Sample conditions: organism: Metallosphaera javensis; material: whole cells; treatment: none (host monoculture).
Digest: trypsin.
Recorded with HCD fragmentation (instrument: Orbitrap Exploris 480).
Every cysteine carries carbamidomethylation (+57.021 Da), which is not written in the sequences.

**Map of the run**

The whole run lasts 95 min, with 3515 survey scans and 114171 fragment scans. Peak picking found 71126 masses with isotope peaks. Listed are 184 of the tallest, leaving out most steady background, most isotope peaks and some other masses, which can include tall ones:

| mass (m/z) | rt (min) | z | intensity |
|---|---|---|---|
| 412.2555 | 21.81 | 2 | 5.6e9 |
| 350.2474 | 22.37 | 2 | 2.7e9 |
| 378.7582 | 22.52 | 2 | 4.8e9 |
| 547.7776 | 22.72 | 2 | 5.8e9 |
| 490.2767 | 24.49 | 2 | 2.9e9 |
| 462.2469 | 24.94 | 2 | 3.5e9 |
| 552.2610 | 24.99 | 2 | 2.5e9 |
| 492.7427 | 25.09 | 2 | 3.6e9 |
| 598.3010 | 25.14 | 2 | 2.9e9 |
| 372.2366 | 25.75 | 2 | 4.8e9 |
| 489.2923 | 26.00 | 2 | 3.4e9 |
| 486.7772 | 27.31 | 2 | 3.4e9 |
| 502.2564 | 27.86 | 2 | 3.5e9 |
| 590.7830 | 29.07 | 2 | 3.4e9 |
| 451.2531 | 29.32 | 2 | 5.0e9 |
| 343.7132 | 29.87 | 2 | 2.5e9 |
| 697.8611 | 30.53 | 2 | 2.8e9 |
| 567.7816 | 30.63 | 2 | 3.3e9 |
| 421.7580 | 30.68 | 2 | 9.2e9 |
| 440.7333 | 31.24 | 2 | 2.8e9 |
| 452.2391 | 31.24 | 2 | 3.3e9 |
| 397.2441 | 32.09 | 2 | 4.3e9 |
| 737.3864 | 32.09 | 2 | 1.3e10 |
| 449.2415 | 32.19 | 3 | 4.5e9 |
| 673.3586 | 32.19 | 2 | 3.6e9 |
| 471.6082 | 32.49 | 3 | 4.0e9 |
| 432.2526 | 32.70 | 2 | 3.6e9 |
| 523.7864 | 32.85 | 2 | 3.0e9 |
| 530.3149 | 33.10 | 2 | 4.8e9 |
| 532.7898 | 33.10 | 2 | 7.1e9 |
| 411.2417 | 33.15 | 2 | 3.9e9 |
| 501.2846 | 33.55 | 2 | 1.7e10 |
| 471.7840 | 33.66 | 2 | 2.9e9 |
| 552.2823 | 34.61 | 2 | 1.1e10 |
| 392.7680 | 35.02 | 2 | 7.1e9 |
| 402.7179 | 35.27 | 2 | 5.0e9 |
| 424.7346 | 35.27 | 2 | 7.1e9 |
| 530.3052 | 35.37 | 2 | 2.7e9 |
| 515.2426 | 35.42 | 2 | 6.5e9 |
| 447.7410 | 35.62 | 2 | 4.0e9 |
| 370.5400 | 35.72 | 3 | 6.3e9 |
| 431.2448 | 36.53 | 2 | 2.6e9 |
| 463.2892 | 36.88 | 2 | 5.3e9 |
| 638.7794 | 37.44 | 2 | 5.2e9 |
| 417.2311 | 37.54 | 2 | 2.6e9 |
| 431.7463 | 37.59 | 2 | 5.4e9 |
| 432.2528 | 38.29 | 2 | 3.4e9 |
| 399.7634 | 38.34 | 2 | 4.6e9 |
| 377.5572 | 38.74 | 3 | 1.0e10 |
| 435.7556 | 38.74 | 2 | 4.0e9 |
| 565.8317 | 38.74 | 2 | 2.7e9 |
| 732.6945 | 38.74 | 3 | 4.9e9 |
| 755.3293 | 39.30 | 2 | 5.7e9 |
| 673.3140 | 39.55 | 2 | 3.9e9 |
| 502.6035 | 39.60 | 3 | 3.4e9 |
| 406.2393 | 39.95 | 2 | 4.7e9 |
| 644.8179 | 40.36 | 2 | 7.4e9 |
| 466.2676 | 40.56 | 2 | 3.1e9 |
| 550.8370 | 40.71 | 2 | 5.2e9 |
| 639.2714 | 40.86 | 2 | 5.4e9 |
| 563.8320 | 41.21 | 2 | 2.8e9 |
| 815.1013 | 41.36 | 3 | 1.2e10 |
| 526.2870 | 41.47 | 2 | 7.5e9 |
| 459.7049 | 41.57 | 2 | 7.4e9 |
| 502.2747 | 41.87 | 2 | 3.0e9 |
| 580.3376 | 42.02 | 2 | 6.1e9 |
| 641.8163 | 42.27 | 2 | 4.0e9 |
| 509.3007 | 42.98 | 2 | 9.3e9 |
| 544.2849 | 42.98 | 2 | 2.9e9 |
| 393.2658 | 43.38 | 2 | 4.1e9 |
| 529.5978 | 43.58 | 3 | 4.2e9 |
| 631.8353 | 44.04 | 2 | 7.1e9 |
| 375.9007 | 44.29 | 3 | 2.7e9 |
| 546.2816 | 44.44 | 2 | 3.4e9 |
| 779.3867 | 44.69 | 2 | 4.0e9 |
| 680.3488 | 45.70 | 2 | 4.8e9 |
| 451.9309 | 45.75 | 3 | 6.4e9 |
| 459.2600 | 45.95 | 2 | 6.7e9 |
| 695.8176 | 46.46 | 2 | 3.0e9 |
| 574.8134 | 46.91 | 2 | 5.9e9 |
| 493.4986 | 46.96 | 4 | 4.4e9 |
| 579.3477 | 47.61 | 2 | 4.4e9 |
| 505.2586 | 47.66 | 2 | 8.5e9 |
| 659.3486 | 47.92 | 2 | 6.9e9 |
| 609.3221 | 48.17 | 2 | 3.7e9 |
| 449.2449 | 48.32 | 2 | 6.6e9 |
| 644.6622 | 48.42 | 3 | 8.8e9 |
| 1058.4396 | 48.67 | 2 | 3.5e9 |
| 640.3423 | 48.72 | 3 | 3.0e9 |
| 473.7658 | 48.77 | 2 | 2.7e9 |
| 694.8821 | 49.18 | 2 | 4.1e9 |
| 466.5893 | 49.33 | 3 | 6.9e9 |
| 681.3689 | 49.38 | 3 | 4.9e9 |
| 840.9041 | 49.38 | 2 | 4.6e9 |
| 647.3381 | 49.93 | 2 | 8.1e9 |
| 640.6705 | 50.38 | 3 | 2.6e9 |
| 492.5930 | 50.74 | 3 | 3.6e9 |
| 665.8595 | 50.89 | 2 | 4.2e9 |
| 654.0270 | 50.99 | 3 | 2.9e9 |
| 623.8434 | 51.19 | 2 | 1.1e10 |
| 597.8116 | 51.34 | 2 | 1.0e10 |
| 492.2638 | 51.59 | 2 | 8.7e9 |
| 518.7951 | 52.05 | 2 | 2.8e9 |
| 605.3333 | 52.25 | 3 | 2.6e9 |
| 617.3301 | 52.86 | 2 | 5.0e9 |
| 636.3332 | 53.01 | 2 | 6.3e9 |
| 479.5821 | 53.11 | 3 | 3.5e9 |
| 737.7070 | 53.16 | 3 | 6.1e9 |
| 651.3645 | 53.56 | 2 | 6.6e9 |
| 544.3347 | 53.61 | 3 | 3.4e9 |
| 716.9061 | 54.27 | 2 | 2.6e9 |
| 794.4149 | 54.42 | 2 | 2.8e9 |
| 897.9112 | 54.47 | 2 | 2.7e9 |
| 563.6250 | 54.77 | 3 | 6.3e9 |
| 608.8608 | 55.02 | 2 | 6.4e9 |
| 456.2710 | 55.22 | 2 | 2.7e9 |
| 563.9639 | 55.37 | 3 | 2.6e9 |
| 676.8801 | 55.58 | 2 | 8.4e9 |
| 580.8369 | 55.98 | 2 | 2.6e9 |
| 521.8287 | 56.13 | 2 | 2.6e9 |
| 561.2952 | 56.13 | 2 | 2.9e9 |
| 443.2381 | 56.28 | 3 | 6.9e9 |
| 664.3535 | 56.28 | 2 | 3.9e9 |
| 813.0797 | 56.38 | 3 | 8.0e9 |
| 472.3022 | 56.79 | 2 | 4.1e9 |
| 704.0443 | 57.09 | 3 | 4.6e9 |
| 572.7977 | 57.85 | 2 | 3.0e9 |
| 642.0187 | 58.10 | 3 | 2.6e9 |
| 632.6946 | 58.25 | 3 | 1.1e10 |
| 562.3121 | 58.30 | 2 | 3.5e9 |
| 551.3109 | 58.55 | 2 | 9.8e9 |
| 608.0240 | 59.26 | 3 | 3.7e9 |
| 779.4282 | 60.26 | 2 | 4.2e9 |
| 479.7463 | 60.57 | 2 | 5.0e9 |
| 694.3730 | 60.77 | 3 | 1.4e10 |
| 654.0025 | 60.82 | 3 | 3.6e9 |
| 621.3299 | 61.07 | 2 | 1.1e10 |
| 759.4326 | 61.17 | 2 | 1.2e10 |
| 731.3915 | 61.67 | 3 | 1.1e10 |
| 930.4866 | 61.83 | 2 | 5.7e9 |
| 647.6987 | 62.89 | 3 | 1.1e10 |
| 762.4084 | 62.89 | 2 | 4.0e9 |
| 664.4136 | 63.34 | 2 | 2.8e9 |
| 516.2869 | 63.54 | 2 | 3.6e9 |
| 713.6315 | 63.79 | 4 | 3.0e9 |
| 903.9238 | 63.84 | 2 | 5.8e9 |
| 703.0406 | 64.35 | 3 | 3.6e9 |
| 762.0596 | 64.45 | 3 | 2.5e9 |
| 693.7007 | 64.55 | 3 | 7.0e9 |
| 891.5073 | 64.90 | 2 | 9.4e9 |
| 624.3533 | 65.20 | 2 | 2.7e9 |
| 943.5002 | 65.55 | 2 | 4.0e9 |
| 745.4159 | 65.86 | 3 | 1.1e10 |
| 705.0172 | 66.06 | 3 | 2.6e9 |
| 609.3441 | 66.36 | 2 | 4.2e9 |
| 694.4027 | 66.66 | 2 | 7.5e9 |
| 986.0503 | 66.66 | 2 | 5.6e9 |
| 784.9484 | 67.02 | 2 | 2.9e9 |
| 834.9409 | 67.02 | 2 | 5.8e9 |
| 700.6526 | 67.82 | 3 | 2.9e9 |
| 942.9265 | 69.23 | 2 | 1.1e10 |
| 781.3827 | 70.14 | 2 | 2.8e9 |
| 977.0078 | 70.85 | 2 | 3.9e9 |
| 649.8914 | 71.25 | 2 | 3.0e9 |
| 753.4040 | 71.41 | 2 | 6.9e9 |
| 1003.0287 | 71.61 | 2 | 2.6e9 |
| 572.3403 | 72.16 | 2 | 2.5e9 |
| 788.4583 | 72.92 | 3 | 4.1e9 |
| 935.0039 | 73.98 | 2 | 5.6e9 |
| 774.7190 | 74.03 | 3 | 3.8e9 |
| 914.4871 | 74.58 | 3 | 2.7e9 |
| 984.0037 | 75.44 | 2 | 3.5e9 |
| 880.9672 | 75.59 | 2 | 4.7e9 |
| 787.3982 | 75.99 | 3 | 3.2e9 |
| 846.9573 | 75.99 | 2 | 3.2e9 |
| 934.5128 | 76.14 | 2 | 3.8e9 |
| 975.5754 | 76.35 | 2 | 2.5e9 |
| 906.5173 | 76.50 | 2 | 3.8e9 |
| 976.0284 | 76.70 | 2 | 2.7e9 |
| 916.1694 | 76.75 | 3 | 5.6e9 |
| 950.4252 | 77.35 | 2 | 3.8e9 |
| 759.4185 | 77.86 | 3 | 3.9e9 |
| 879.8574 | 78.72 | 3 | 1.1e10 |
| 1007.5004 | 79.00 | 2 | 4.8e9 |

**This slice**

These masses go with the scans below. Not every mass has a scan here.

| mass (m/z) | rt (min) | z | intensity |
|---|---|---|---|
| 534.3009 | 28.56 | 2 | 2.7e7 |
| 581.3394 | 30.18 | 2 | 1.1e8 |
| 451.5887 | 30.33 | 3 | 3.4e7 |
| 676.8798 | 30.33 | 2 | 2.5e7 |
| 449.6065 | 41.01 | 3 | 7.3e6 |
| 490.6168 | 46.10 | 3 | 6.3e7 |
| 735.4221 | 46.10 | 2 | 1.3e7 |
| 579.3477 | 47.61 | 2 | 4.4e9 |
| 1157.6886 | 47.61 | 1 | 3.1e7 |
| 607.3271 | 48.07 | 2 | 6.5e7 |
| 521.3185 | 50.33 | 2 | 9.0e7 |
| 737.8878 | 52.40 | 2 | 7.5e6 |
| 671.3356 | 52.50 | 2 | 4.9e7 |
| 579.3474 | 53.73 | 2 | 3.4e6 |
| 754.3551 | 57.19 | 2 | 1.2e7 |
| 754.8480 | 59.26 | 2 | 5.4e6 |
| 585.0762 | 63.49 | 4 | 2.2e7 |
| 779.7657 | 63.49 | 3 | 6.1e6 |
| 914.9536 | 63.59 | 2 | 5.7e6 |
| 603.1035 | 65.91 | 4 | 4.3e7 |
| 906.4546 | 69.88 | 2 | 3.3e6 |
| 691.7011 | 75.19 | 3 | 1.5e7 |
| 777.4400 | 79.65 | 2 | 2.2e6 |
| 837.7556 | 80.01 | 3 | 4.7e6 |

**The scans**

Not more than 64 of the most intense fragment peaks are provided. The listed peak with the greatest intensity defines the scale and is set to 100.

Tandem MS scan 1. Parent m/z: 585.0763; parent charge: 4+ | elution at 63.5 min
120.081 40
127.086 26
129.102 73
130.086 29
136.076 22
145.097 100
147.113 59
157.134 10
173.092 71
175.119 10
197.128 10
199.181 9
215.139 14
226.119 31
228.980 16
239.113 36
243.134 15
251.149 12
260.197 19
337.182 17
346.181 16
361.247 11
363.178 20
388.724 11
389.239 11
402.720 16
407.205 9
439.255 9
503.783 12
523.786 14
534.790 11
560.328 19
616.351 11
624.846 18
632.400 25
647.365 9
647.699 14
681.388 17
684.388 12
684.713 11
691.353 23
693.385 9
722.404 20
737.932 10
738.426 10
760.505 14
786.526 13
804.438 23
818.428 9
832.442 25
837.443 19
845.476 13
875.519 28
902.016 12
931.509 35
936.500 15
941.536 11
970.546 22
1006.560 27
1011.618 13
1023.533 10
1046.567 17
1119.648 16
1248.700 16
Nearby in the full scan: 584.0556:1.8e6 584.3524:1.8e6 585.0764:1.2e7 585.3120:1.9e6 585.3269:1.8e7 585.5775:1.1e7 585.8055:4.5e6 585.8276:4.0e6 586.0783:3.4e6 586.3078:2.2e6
Best candidate: ATPQHLSQLLELMDKGTITIK, probability 99%
Fragment matches: 129.10 y1-H2O, 130.09 y1-NH3, 145.10 a2, 147.11 y1, 173.09 b2, 197.13 int(TI-H2O), 215.14 int(TI), 226.12 int(PQ), 243.13 int(LE), 251.15 int(HL), 260.20 y2, 361.25 y3, 363.18 int(PQH), 503.78 y9 2+, 560.33 y10 2+, 624.85 y11 2+, 632.40 y6, 647.37 y17 3+, 647.70 y17 3+ isotope, 681.39 y12 2+, 691.35 int(PQHLSQ), 722.40 y19 3+, 737.93 y13 2+, 845.48 y15 2+, 875.52 y8, 902.02 y16 2+, 970.55 y17 2+, 1006.56 y9, 1119.65 y10, 1248.70 y11

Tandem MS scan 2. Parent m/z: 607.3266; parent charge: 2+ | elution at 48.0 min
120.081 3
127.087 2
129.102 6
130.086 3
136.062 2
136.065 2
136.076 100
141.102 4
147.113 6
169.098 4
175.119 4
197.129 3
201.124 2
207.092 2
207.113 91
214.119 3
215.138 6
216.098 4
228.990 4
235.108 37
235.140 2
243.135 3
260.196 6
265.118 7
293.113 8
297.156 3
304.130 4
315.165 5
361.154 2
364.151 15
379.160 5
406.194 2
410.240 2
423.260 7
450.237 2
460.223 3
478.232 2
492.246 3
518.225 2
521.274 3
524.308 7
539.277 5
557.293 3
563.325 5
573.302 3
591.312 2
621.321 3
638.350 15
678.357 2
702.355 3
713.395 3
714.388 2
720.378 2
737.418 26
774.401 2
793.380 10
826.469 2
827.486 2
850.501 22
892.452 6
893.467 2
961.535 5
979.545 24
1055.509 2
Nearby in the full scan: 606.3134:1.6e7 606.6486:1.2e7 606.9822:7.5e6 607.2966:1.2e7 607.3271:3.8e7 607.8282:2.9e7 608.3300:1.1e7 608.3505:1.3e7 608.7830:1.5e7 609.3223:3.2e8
Best candidate: AYEIVNTYLK, probability 99%
Fragment matches: 129.10 y1-H2O, 130.09 y1-NH3, 136.08 Y immonium, 147.11 y1, 207.11 a2, 214.12 int(VN), 215.14 int(EI-CO), 216.10 int(NT), 235.11 b2, 243.14 int(EI), 260.20 y2, 265.12 int(TY), 293.11 int(YE), 297.16 int(VNT-H2O), 315.17 int(VNT), 364.15 b3, 379.16 int(NTY), 406.19 int(YEI), 423.26 y3, 478.23 int(VNTY), 492.25 int(NTYL), 524.31 y4, 621.32 y5-NH3, 638.35 y5, 737.42 y6, 850.50 y7, 961.54 y8-H2O, 979.55 y8

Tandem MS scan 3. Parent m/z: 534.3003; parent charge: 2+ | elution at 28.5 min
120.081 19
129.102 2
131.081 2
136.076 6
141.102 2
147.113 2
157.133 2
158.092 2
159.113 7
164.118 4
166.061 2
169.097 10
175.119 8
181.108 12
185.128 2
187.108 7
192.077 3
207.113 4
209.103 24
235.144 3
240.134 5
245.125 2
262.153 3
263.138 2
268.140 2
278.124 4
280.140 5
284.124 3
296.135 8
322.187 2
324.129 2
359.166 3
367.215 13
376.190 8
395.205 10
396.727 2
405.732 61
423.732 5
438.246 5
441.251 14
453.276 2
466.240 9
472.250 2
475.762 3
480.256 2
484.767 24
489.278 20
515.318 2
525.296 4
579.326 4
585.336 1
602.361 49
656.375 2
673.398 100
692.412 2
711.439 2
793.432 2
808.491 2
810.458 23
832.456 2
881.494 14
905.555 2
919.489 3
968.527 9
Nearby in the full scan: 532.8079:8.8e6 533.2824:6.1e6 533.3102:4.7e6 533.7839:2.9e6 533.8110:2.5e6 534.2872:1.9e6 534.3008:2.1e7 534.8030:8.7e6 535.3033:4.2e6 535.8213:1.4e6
Best candidate: VSAHALLNSR, probability 80%; or VSAHAILNSR, probability 15%
The I/L forms fit the peaks equally well.
Fragment matches, assuming the first: 157.13 int(AL-CO), 158.09 y1-NH3, 159.11 a2, 169.10 b2-H2O, 175.12 y1, 181.11 int(AH-CO), 185.13 int(AL), 187.11 b2, 209.10 int(AH), 240.13 b3-H2O, 245.13 y2-NH3, 262.15 y2, 278.12 int(SAH-H2O), 280.14 int(AHA), 296.14 int(SAH), 322.19 int(HAL), 359.17 y3-NH3, 376.19 y3, 395.21 b4, 396.73 y7-H2O 2+, 405.73 y7 2+, 438.25 a5, 441.25 y8 2+, 466.24 b5, 472.25 y4-NH3, 475.76 y9-H2O 2+, 484.77 y9 2+, 489.28 y4, 525.30 precursor-H2O 2+, 579.33 b6, 585.34 y5-NH3, 602.36 y5, 656.38 y6-NH3, 673.40 y6, 692.41 b7, 793.43 y7-NH3, 810.46 y7, 881.49 y8, 968.53 y9

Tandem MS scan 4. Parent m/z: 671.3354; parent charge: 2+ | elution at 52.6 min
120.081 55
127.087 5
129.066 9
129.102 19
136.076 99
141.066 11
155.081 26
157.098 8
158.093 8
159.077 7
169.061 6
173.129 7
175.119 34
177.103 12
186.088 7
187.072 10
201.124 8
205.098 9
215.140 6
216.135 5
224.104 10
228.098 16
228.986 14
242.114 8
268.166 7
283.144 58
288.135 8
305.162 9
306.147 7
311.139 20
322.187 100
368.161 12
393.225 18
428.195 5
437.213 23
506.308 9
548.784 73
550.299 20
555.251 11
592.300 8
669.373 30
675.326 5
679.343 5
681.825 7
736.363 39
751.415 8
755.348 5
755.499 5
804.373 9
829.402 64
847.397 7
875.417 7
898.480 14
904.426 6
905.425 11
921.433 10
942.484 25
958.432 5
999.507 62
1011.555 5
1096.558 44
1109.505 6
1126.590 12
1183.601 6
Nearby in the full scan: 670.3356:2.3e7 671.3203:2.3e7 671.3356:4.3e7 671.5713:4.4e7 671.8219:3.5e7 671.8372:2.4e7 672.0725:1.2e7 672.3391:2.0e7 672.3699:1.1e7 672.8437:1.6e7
Best candidate: ASSPGLCYIAFR, probability 99%
Fragment matches: 120.08 F immonium, 127.09 int(PG-CO), 136.08 Y immonium, 141.07 b2-H2O, 155.08 int(PG), 158.09 y1-NH3, 159.08 b2, 175.12 y1, 224.10 int(SPG-H2O), 228.10 b3-H2O, 242.11 int(SPG), 268.17 int(PGL), 305.16 y2-NH3, 322.19 y2, 393.23 y3, 428.20 int(PGLC), 506.31 y4, 548.78 y9 2+, 592.30 y10 2+, 669.37 y5, 829.40 y6, 942.48 y7, 999.51 y8, 1096.56 y9, 1183.60 y10

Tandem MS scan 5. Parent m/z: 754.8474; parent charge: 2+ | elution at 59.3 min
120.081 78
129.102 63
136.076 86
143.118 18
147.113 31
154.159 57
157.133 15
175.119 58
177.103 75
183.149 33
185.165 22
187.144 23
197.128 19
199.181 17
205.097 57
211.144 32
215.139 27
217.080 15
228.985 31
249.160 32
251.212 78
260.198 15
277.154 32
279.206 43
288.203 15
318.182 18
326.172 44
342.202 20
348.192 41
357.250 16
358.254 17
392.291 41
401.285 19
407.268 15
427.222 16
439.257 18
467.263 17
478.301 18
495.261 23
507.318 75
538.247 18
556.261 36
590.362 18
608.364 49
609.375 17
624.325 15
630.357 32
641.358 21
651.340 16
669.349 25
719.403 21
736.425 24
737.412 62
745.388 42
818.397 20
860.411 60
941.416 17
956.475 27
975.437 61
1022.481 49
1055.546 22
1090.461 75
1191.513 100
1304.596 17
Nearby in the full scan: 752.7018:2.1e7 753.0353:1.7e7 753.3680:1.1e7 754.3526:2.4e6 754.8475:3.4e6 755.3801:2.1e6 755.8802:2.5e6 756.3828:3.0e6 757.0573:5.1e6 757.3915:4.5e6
Best candidate: GFLTDDN[Deamidated]DNDIIR, probability 99%
Fragment matches: 120.08 F immonium, 175.12 y1, 177.10 a2, 205.10 b2, 288.20 y2, 318.18 b3, 342.20 int(DII), 401.29 y3, 630.36 y5, 745.39 y6, 860.41 y7, 975.44 y8, 1090.46 y9, 1191.51 y10, 1304.60 y11

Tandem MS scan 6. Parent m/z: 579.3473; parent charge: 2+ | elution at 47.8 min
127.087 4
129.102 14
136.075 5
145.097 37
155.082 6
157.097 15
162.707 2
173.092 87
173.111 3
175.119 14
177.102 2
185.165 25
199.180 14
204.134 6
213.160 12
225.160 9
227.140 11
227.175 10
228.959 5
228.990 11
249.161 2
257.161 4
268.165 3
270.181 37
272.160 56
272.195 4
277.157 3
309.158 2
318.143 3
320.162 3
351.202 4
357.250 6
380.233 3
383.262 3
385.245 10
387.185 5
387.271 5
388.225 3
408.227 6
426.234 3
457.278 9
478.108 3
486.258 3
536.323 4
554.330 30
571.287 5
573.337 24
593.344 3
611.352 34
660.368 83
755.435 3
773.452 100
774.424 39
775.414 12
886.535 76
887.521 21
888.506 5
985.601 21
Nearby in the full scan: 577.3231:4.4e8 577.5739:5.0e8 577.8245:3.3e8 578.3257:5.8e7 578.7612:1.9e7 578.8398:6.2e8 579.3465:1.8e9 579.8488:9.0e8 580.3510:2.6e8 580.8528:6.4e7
Best candidate: TAVILSGELVR, probability 99%
Fragment matches: 145.10 a2, 155.08 b2-H2O, 173.09 b2, 175.12 y1, 185.17 int(VI-CO), 199.18 int(IL-CO), 213.16 int(VI), 227.18 int(IL), 257.16 y2-NH3, 272.16 b3, 357.25 a4, 385.25 b4, 387.19 int(LSGE), 387.27 y3, 573.34 y5, 660.37 y6, 755.44 y7-H2O, 773.45 y7, 886.54 y8, 985.60 y9

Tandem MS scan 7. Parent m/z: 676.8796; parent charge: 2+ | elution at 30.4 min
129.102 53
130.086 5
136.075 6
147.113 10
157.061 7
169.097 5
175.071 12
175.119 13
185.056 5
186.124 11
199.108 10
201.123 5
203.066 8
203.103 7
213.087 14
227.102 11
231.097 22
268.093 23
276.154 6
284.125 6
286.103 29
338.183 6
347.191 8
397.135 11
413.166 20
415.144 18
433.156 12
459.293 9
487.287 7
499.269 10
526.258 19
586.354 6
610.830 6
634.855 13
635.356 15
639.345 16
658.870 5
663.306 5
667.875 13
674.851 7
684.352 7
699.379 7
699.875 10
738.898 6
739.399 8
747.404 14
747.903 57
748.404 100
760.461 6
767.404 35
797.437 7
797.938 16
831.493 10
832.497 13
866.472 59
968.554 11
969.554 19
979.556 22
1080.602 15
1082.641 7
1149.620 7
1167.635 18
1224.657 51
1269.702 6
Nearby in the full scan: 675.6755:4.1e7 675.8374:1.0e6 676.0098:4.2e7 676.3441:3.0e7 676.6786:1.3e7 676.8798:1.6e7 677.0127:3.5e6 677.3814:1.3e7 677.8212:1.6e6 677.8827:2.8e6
Best candidate: KGSTIVQLSTYR, probability 99%
Fragment matches: 136.08 Y immonium, 169.10 b2-NH3, 175.12 y1, 186.12 b2, 338.18 y2, 459.29 a5, 487.29 b5, 526.26 y4, 586.35 b6, 639.35 y5, 667.88 precursor-H2O 2+, 767.40 y6, 866.47 y7, 979.56 y8, 1080.60 y9, 1149.62 y10-H2O, 1167.64 y10, 1224.66 y11

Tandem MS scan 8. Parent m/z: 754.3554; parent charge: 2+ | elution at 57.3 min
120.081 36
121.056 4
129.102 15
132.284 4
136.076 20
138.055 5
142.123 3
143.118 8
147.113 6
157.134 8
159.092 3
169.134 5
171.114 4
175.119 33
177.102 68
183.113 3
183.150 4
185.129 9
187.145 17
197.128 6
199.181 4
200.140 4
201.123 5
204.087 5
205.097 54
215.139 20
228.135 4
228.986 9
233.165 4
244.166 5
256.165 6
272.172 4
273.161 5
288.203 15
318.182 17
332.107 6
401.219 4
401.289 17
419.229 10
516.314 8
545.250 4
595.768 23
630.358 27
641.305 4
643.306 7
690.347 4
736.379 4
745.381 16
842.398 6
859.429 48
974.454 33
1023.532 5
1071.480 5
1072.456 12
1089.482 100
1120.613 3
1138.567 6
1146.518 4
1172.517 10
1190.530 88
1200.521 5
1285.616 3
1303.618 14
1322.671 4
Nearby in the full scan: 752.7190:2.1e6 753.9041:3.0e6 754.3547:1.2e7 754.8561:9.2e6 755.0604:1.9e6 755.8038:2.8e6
Compared with scan 5, the neutral mass is about 0.98 Da lighter. Shared peaks include that scan's b2, b3, y1, y2, y3, y5 and y6. Moved by the same mass: scan 5's y7 to 859.43, y8 to 974.45, y9 to 1089.48, y10 to 1190.53, y11 to 1303.62.
Best candidate: GFLTDDNDNDIIR, probability 99%
Fragment matches: 120.08 F immonium, 175.12 y1, 177.10 a2, 187.15 int(LT-CO), 197.13 int(LT-H2O), 205.10 b2, 215.14 int(LT), 288.20 y2, 318.18 b3, 332.11 int(TDD), 401.22 b4-H2O, 401.29 y3, 419.23 b4, 516.31 y4, 545.25 y9 2+, 595.77 y10 2+, 630.36 y5, 643.31 y11-H2O 2+, 745.38 y6, 842.40 y7-NH3, 859.43 y7, 974.45 y8, 1071.48 y9-H2O, 1072.46 y9-NH3, 1089.48 y9, 1172.52 y10-H2O, 1190.53 y10, 1303.62 y11

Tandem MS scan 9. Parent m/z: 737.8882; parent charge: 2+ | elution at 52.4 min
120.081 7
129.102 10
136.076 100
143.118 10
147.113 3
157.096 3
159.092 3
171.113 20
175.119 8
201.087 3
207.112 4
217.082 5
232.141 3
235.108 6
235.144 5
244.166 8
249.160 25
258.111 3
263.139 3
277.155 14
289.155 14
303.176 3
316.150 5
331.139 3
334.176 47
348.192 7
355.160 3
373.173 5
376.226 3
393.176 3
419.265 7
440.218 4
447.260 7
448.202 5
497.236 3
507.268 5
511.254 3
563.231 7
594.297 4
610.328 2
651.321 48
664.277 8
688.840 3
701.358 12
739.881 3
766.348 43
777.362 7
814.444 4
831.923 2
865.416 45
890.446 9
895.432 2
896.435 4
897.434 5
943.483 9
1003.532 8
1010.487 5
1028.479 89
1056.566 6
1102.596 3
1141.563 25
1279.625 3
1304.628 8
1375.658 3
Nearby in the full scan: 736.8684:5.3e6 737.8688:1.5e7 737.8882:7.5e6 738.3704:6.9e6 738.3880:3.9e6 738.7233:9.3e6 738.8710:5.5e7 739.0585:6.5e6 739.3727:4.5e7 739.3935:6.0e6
Best candidate: GVSEVIILTDGEDK, probability 98%
Fragment matches: 129.10 a2, 147.11 y1, 157.10 b2, 355.16 b4-H2O, 373.17 b4, 448.20 y4, 563.23 y5, 651.32 y12-NH3 2+, 664.28 y6, 777.36 y7, 890.45 y8, 1003.53 y9, 1102.60 y10
Apparently also in the isolation window: AEGYIEIPSNLDR [z=2] - 175.12 y1, 201.09 b2, 258.11 b3, 701.36 y6, 814.44 y7, 943.48 y8, 1056.57 y9

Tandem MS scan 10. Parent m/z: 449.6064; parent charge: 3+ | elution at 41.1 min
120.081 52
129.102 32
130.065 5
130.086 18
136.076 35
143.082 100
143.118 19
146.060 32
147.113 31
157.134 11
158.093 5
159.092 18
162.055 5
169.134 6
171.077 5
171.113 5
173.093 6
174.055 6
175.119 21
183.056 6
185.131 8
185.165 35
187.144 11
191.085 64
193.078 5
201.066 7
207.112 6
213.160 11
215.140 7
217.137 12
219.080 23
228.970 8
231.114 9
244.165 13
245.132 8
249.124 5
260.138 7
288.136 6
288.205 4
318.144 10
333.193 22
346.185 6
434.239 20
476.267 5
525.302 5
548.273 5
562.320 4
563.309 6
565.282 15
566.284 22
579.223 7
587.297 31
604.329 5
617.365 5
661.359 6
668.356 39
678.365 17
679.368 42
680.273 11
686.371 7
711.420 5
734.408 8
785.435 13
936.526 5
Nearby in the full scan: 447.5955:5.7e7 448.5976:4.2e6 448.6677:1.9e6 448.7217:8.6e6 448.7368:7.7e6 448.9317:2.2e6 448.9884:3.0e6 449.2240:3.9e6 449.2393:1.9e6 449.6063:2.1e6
Best candidate: LALLGQK[Methyl]YLGEK, probability 30%; or LALLGQKYLGE[Methyl]K, probability 10%
The peaks do not settle the modification site.
Fragment matches, assuming the first: 129.10 y1-H2O, 130.09 y1-NH3, 136.08 Y immonium, 147.11 y1, 157.13 a2, 185.13 b2, 525.30 y9 2+, 617.37 y11 2+, 734.41 y6-NH3, 936.53 y8

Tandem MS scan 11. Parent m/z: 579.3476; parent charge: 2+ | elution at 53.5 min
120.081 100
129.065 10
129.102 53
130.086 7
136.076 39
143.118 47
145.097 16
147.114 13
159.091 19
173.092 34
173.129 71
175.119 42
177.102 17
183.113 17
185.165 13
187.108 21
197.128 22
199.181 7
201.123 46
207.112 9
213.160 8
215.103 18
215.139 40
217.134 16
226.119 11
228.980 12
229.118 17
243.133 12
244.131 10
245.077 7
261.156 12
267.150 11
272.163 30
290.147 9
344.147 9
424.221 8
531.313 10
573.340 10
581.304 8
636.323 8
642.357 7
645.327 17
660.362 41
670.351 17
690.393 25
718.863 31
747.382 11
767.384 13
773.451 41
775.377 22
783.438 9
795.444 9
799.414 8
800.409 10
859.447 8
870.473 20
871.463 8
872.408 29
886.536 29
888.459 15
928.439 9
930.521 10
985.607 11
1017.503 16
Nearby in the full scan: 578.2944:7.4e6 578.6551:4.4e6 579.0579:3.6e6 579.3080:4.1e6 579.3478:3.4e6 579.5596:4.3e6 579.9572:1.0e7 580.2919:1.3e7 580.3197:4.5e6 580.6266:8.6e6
Same precursor as scan 6, but 6 min later. The peaks in common include that scan's b2, b3, y1, y5, y6, y7, y8 and y9.
Best candidate: TAVILSGELVR, probability 99%
Fragment matches: 145.10 a2, 173.09 b2, 175.12 y1, 272.16 b3, 573.34 y5, 642.36 y6-H2O, 660.36 y6, 773.45 y7, 886.54 y8, 985.61 y9

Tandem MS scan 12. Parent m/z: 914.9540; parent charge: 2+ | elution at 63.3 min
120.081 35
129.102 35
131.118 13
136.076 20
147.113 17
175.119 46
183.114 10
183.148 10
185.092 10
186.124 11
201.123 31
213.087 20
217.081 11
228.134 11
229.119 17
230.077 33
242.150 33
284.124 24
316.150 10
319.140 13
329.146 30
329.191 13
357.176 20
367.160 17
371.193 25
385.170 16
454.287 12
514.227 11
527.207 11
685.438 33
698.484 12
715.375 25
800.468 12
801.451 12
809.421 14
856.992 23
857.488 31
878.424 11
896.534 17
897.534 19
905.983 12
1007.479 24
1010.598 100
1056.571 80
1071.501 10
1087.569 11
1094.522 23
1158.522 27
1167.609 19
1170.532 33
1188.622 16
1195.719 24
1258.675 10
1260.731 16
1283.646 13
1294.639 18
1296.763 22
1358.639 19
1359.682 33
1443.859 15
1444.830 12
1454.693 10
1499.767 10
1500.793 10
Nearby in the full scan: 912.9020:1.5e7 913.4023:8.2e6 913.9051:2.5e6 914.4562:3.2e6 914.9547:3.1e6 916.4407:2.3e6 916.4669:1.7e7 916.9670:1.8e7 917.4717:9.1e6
Best candidate: LQEVSISGDFFVM[Oxidation]SPR via the M+1 peak, probability 65%
Fragment matches: 120.08 F immonium, 175.12 y1, 242.15 b2, 371.19 b3, 1071.50 y9, 1094.52 y10-CH4SO, 1158.52 y10, 1294.64 y12-CH4SO, 1358.64 y12

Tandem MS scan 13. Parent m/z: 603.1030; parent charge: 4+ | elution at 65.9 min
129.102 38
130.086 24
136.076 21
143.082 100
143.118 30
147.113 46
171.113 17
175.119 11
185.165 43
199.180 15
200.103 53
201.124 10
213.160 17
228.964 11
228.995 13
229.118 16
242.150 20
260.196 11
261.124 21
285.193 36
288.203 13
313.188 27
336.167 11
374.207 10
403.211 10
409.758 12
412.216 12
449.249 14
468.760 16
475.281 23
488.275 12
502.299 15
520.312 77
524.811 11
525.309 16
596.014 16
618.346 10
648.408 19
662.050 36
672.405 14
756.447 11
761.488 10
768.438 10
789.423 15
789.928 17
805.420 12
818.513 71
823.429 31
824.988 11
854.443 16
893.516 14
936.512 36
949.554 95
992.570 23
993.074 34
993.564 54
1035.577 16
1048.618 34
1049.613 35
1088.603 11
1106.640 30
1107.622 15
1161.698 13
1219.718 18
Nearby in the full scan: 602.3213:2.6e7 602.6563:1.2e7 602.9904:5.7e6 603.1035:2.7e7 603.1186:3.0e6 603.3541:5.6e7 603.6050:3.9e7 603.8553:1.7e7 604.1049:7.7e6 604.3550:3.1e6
Best candidate: AAGLIPTHLTTTALVMGLKPYIK, probability 99%
Fragment matches: 129.10 y1-H2O, 130.09 y1-NH3, 136.08 Y immonium, 143.08 b2, 143.12 int(GL-CO), 147.11 y1, 171.11 int(GL), 185.17 int(LV-CO), 200.10 b3, 213.16 int(LV), 242.15 int(AGL), 260.20 y2, 261.12 int(PY), 285.19 a4, 313.19 b4, 336.17 int(PTH), 374.21 int(PYI), 409.76 y7 2+, 449.25 int(IPTH), 475.28 y8 2+, 502.30 y4-H2O, 520.31 y4, 524.81 y9 2+, 596.01 y16 3+, 648.41 y5, 662.05 y18 3+, 756.45 y21 3+, 761.49 y6, 768.44 y14 2+, 818.51 y7, 824.99 y15 2+, 893.52 y16 2+, 949.55 y8, 992.57 y18 2+, 993.07 y18 2+ isotope, 1048.62 y9, 1049.61 y9 isotope, 1161.70 y10

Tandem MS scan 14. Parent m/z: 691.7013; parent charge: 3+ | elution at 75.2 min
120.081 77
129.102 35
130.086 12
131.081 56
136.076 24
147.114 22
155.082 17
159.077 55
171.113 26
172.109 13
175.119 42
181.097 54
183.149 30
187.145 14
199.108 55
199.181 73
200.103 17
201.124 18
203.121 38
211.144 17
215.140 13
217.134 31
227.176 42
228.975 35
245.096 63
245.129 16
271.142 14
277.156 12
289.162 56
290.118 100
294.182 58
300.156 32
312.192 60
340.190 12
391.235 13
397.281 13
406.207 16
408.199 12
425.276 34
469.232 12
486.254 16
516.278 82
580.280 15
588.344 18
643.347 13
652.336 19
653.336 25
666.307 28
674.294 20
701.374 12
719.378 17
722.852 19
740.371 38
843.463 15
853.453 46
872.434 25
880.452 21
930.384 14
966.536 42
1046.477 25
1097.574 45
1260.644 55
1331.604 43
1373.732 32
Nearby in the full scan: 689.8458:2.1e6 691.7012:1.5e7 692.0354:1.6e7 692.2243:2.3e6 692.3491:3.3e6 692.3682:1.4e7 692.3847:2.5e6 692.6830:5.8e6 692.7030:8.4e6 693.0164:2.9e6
Best candidate: SAMVPTILYMILSHPNASK, probability 99%
Fragment matches: 129.10 y1-H2O, 130.09 y1-NH3, 131.08 a2, 136.08 Y immonium, 147.11 y1, 159.08 b2, 290.12 b3, 294.18 int(PTI-H2O), 312.19 int(PTI), 408.20 int(LYM), 425.28 int(PTIL), 516.28 y5, 588.34 int(PTILY), 653.34 y6, 719.38 int(PTILYM), 740.37 y7, 853.45 y8, 966.54 y9, 1097.57 y10, 1260.64 y11, 1373.73 y12

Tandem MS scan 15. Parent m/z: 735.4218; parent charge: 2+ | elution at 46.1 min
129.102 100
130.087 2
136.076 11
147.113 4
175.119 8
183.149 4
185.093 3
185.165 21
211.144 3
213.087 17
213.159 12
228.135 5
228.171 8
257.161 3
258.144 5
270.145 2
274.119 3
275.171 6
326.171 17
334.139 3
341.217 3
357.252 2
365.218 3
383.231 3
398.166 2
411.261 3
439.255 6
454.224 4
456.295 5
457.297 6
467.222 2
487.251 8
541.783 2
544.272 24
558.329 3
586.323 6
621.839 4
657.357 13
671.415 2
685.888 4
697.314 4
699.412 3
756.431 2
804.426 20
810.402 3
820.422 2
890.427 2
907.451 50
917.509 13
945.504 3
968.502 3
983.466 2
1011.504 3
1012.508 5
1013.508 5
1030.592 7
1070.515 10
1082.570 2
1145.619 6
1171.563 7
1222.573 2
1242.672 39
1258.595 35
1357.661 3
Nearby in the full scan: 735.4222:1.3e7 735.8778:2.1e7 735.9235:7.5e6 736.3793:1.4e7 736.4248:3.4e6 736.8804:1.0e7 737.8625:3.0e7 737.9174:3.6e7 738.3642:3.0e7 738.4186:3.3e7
Best candidate: VKPDIIFLGPDQK, probability 99%
Fragment matches: 129.10 y1-H2O, 130.09 y1-NH3, 147.11 y1, 211.14 b2-NH3, 228.17 b2, 257.16 y2-H2O, 258.14 y2-NH3, 275.17 y2, 326.17 int(PDI), 398.17 int(GPDQ), 439.26 int(PDII), 487.25 y4, 544.27 y5, 586.32 int(PDIIF), 621.84 y11 2+, 657.36 y6, 685.89 y12 2+, 699.41 int(PDIIFL), 804.43 y7, 917.51 y8, 1030.59 y9, 1145.62 y10, 1242.67 y11

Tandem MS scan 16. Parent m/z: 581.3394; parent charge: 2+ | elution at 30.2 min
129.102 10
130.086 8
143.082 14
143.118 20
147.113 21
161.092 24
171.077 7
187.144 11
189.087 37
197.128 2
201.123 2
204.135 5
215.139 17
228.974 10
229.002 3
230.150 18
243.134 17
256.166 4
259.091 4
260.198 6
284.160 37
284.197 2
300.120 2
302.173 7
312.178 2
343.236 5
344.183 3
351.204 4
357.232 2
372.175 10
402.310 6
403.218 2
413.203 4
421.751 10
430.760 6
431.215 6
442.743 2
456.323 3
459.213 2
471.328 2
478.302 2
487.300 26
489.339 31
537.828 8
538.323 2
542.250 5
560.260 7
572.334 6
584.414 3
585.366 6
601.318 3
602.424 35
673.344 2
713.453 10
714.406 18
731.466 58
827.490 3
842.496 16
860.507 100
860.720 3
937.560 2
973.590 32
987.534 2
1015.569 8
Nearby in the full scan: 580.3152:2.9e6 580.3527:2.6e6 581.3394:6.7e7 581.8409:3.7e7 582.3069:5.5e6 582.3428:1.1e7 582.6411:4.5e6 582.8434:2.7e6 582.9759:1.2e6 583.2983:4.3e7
Best candidate: STIEEISK[Methyl]IK, probability 90%
Fragment matches: 129.10 y1-H2O, 130.09 y1-NH3, 147.11 y1, 161.09 a2, 171.08 b2-H2O, 187.14 int(TI-CO), 189.09 b2, 197.13 int(TI-H2O), 201.12 int(IS), 215.14 int(TI), 230.15 int(SK[Methyl]), 243.13 int(IE), 259.09 int(EE), 260.20 y2, 284.16 b3-H2O, 302.17 b3, 343.24 int(ISK[Methyl]), 344.18 int(TIE), 357.23 y6-H2O 2+, 372.18 int(IEE), 402.31 y3, 403.22 a4, 413.20 b4-H2O, 421.75 y7-H2O 2+, 430.76 y7 2+, 431.22 b4, 442.74 b8-H2O 2+, 459.21 int(EEIS), 471.33 y4-H2O, 478.30 y8-H2O 2+, 487.30 y8 2+, 489.34 y4, 537.83 y9 2+, 542.25 b5-H2O, 560.26 b5, 572.33 precursor-H2O 2+, 584.41 y5-H2O, 602.42 y5, 673.34 b6, 713.45 y6-H2O, 731.47 y6, 842.50 y7-H2O, 860.51 y7, 973.59 y8, 1015.57 b9

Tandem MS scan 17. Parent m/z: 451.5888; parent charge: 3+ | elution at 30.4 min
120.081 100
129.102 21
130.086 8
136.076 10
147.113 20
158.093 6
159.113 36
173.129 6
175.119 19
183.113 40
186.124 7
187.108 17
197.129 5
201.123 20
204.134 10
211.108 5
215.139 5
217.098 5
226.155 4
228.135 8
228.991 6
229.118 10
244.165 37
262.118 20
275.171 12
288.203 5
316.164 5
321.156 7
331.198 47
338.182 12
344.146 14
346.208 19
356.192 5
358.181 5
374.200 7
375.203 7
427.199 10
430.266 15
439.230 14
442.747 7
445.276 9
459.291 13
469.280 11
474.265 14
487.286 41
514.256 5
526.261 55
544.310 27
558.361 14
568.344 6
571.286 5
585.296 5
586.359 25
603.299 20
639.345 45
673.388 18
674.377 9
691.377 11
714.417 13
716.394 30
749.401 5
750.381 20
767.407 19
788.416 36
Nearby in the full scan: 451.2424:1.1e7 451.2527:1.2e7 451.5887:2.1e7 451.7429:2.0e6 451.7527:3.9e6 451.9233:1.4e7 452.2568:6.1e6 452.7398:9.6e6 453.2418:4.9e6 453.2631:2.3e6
The same neutral mass as scan 7, at another charge and at about the same time. Recurring here: that scan's b2, b5, b6, y1, y2, y4, y5 and y6.
Best candidate: KGSTIVQLSTYR, probability 99%
Fragment matches: 136.08 Y immonium, 158.09 y1-NH3, 175.12 y1, 186.12 b2, 321.16 y2-NH3, 338.18 y2, 356.19 b4-H2O, 374.20 b4, 375.20 y6-H2O 2+, 439.23 y3, 459.29 a5, 469.28 b5-H2O, 487.29 b5, 526.26 y4, 568.34 b6-H2O, 586.36 b6, 639.35 y5, 714.42 b7, 749.40 y6-H2O, 750.38 y6-NH3, 767.41 y6
Apparently also in the isolation window: IDDIVAAGK [z=2] - 147.11 y1, 204.13 y2, 229.12 b2, 275.17 y3, 344.15 b3, 346.21 y4, 445.28 y5, 558.36 y6, 673.39 y7, 788.42 y8

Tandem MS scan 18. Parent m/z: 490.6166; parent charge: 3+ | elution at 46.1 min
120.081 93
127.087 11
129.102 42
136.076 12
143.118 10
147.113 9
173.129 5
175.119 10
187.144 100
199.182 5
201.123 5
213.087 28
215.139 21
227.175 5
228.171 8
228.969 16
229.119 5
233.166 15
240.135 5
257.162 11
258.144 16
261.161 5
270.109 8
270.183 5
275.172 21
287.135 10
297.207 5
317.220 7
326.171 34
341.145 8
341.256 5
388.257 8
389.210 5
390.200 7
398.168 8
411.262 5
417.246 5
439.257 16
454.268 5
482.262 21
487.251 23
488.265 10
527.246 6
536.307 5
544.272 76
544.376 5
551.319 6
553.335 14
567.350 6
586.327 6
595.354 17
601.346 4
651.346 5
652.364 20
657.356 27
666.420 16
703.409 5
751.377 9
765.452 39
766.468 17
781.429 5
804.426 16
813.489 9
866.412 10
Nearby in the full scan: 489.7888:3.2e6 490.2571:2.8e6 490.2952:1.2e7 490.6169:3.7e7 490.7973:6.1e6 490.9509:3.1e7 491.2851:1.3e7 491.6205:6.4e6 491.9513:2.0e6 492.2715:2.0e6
Same neutral mass as scan 15, at another charge and at about the same time. The peaks in common include scan 15's b2, y1, y2, y4, y5, y6 and y7.
Best candidate: VKPDIIFLGPDQK, probability 99%
Fragment matches: 120.08 F immonium, 129.10 y1-H2O, 147.11 y1, 228.17 b2, 257.16 y2-H2O, 258.14 y2-NH3, 270.11 int(GPD), 275.17 y2, 326.17 int(PDI), 341.15 int(PDQ), 390.20 y3, 398.17 int(GPDQ), 439.26 int(PDII), 454.27 int(KPDI), 487.25 y4, 527.25 y5-NH3, 536.31 b5-NH3, 544.27 y5, 553.34 b5, 586.33 int(PDIIF), 657.36 y6, 666.42 b6, 804.43 y7, 813.49 b7
Apparently also in the isolation window: TLLTYAGIK [z=2] - 215.14 b2, 317.22 y3, 388.26 y4, 551.32 y5, 652.36 y6, 765.45 y7

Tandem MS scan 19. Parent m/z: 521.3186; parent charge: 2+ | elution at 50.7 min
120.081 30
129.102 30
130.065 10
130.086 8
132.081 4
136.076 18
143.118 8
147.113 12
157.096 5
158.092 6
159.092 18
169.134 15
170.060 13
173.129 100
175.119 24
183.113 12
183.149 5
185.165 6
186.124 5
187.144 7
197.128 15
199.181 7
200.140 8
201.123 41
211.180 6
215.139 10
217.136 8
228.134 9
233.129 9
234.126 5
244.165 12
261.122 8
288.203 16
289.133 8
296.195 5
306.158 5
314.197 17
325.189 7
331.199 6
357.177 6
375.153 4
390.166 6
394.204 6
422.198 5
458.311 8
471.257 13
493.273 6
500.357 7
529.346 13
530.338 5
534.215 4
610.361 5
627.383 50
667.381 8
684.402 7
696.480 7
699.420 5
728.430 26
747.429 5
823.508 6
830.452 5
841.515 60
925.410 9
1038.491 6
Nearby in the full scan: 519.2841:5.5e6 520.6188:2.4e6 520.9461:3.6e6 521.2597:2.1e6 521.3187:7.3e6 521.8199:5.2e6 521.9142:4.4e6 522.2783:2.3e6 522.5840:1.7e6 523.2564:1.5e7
Best candidate: TVLTPLELR, probability 99%
Fragment matches: 158.09 y1-NH3, 173.13 a2, 175.12 y1, 183.11 b2-H2O, 187.14 int(LT-CO), 197.13 int(LT-H2O), 201.12 b2, 215.14 int(LT), 288.20 y2, 296.20 b3-H2O, 314.20 y5 2+, 610.36 y5-NH3, 627.38 y5, 728.43 y6, 823.51 y7-H2O, 841.52 y7

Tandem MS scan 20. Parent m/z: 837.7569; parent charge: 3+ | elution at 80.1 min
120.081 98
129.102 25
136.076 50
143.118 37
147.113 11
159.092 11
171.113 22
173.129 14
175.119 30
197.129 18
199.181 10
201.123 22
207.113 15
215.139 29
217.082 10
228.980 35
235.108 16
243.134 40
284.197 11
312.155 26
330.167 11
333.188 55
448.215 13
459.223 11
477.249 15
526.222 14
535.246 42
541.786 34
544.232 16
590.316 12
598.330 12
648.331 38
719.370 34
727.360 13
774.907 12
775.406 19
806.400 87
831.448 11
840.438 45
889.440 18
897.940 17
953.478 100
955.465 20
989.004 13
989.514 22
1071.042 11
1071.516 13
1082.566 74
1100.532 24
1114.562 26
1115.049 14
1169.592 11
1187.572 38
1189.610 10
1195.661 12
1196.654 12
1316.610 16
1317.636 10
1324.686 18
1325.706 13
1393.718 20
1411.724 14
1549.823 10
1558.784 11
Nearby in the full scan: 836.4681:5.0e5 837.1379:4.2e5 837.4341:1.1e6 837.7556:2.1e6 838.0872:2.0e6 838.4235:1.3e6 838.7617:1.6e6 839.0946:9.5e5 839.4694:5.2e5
Best candidate: MDNRPLILELESFFSALSDGTR, probability 99%
Fragment matches: 120.08 F immonium, 173.13 int(LS-CO), 175.12 y1, 201.12 int(LS), 207.11 int(SF-CO), 215.14 int(LE-CO), 217.08 int(ES), 235.11 int(SF), 243.13 int(LE), 312.16 int(LES-H2O), 330.17 int(LES), 333.19 y3, 448.22 y4, 535.25 y5, 541.79 b9 2+, 598.33 b10 2+, 648.33 y6, 719.37 y7, 727.36 b6, 806.40 y8, 840.44 b7, 953.48 y9, 989.00 b17 2+, 989.51 y18-NH3 2+, 1082.57 b9, 1100.53 y10, 1187.57 y11, 1195.66 b10, 1196.65 b10 isotope, 1316.61 y12, 1324.69 b11, 1393.72 b12-H2O, 1411.72 b12, 1558.78 b13

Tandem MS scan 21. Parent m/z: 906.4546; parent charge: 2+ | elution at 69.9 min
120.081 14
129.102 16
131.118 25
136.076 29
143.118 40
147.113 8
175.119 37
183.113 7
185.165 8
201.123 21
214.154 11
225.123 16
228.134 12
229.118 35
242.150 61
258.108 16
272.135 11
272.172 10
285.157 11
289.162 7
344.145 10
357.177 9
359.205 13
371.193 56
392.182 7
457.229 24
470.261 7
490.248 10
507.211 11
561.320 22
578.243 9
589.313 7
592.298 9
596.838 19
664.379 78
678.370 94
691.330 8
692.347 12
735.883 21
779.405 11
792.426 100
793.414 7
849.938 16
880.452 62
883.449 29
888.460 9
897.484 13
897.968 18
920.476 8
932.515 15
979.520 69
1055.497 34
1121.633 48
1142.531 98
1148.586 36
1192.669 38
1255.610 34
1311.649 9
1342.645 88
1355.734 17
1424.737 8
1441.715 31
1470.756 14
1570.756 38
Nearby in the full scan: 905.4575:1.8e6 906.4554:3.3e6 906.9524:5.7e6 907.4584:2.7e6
Best candidate: LQEVSISGDFFVMSPR, probability 99%
Fragment matches: 120.08 F immonium, 175.12 y1, 214.15 a2, 225.12 b2-NH3, 242.15 b2, 272.17 y2, 357.18 int(QEV), 359.21 y3, 371.19 b3, 470.26 b4, 490.25 y4, 589.31 y5, 883.45 y7, 1055.50 y9, 1142.53 y10, 1255.61 y11, 1342.65 y12, 1441.72 y13, 1570.76 y14

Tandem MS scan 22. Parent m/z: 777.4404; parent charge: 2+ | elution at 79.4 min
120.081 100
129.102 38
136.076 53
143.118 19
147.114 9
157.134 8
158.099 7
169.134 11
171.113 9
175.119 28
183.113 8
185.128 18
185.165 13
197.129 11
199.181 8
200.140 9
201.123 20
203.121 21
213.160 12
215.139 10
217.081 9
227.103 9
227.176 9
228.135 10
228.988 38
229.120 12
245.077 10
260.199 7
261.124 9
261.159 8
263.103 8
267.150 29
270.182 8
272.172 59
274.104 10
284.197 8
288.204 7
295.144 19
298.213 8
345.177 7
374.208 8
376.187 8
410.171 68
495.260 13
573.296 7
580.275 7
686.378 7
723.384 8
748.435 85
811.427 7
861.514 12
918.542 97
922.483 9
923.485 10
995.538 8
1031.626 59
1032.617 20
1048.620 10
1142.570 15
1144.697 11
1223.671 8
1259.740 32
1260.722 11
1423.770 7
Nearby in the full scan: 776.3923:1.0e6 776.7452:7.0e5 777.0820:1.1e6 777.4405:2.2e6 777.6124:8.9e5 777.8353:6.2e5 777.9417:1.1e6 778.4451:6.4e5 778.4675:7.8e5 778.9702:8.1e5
Best candidate: FFDILGIPYLISR, probability 99%
Fragment matches: 120.08 F immonium, 136.08 Y immonium, 143.12 int(LG-CO), 171.11 int(LG), 175.12 y1, 183.11 int(IS-H2O), 199.18 int(IL-CO), 201.12 int(IS), 227.18 int(IL), 229.12 int(DI), 261.12 int(PY), 263.10 int(FD), 267.15 a2, 284.20 int(ILG), 295.14 b2, 374.21 int(IPY), 376.19 int(FDI), 410.17 b3, 748.44 y6, 861.51 y7, 918.54 y8, 1031.63 y9, 1259.74 y11

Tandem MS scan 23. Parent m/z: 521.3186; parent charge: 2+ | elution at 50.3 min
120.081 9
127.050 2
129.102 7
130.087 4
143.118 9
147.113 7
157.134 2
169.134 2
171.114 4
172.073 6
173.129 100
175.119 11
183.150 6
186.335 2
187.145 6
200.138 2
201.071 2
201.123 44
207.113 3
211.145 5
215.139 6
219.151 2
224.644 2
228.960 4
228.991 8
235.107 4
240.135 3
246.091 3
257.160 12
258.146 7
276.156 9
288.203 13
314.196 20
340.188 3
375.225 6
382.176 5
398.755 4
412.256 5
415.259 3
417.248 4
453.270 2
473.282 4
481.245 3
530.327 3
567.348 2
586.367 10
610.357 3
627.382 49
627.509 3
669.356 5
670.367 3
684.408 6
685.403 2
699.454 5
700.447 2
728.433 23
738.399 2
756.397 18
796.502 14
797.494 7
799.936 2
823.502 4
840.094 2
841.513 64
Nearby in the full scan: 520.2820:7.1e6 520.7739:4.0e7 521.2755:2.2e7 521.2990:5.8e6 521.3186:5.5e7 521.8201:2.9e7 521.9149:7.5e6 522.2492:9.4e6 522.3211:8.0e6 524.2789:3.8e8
The same precursor as scan 19 and at about the same time. Shared peaks include scan 19's b2, y1, y2, y5, y5 2+, y6 and y7.
Best candidate: TVLTPLELR, probability 99%
Fragment matches: 173.13 a2, 175.12 y1, 183.15 int(PL-CO), 187.15 int(LT-CO), 201.12 b2, 211.15 int(PL), 215.14 int(LT), 257.16 y4-NH3 2+, 288.20 y2, 314.20 y5 2+, 340.19 int(PLE), 412.26 y7-H2O 2+, 415.26 b4, 417.25 y3, 453.27 int(PLEL), 530.33 y4, 610.36 y5-NH3, 627.38 y5, 728.43 y6, 823.50 y7-H2O, 841.51 y7

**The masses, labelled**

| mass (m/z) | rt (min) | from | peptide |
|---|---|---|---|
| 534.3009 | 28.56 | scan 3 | VSAHALLNSR (I or L uncertain) |
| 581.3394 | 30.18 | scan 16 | STIEEISK[Methyl]IK |
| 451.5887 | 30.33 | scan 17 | KGSTIVQLSTYR |
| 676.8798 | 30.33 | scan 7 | KGSTIVQLSTYR |
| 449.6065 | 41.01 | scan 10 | LALLGQK[Methyl]YLGEK (only a guess) |
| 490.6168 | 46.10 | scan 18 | VKPDIIFLGPDQK |
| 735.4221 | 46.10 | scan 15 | VKPDIIFLGPDQK |
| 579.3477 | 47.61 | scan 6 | TAVILSGELVR |
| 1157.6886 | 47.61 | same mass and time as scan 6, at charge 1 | TAVILSGELVR |
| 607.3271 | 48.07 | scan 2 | AYEIVNTYLK |
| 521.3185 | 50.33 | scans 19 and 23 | TVLTPLELR |
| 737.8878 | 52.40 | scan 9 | GVSEVIILTDGEDK |
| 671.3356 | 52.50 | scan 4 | ASSPGLCYIAFR |
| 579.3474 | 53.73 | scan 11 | TAVILSGELVR |
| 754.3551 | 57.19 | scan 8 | GFLTDDNDNDIIR |
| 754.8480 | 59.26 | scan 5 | GFLTDDN[Deamidated]DNDIIR |
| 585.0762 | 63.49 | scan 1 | ATPQHLSQLLELMDKGTITIK |
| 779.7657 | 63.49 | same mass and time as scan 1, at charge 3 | ATPQHLSQLLELMDKGTITIK |
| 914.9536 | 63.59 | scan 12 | LQEVSISGDFFVM[Oxidation]SPR via the M+1 peak (uncertain) |
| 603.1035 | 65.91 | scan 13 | AAGLIPTHLTTTALVMGLKPYIK |
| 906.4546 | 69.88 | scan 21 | LQEVSISGDFFVMSPR |
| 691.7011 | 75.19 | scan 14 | SAMVPTILYMILSHPNASK |
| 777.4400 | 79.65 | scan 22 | FFDILGIPYLISR |
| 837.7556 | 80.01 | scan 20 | MDNRPLILELESFFSALSDGTR |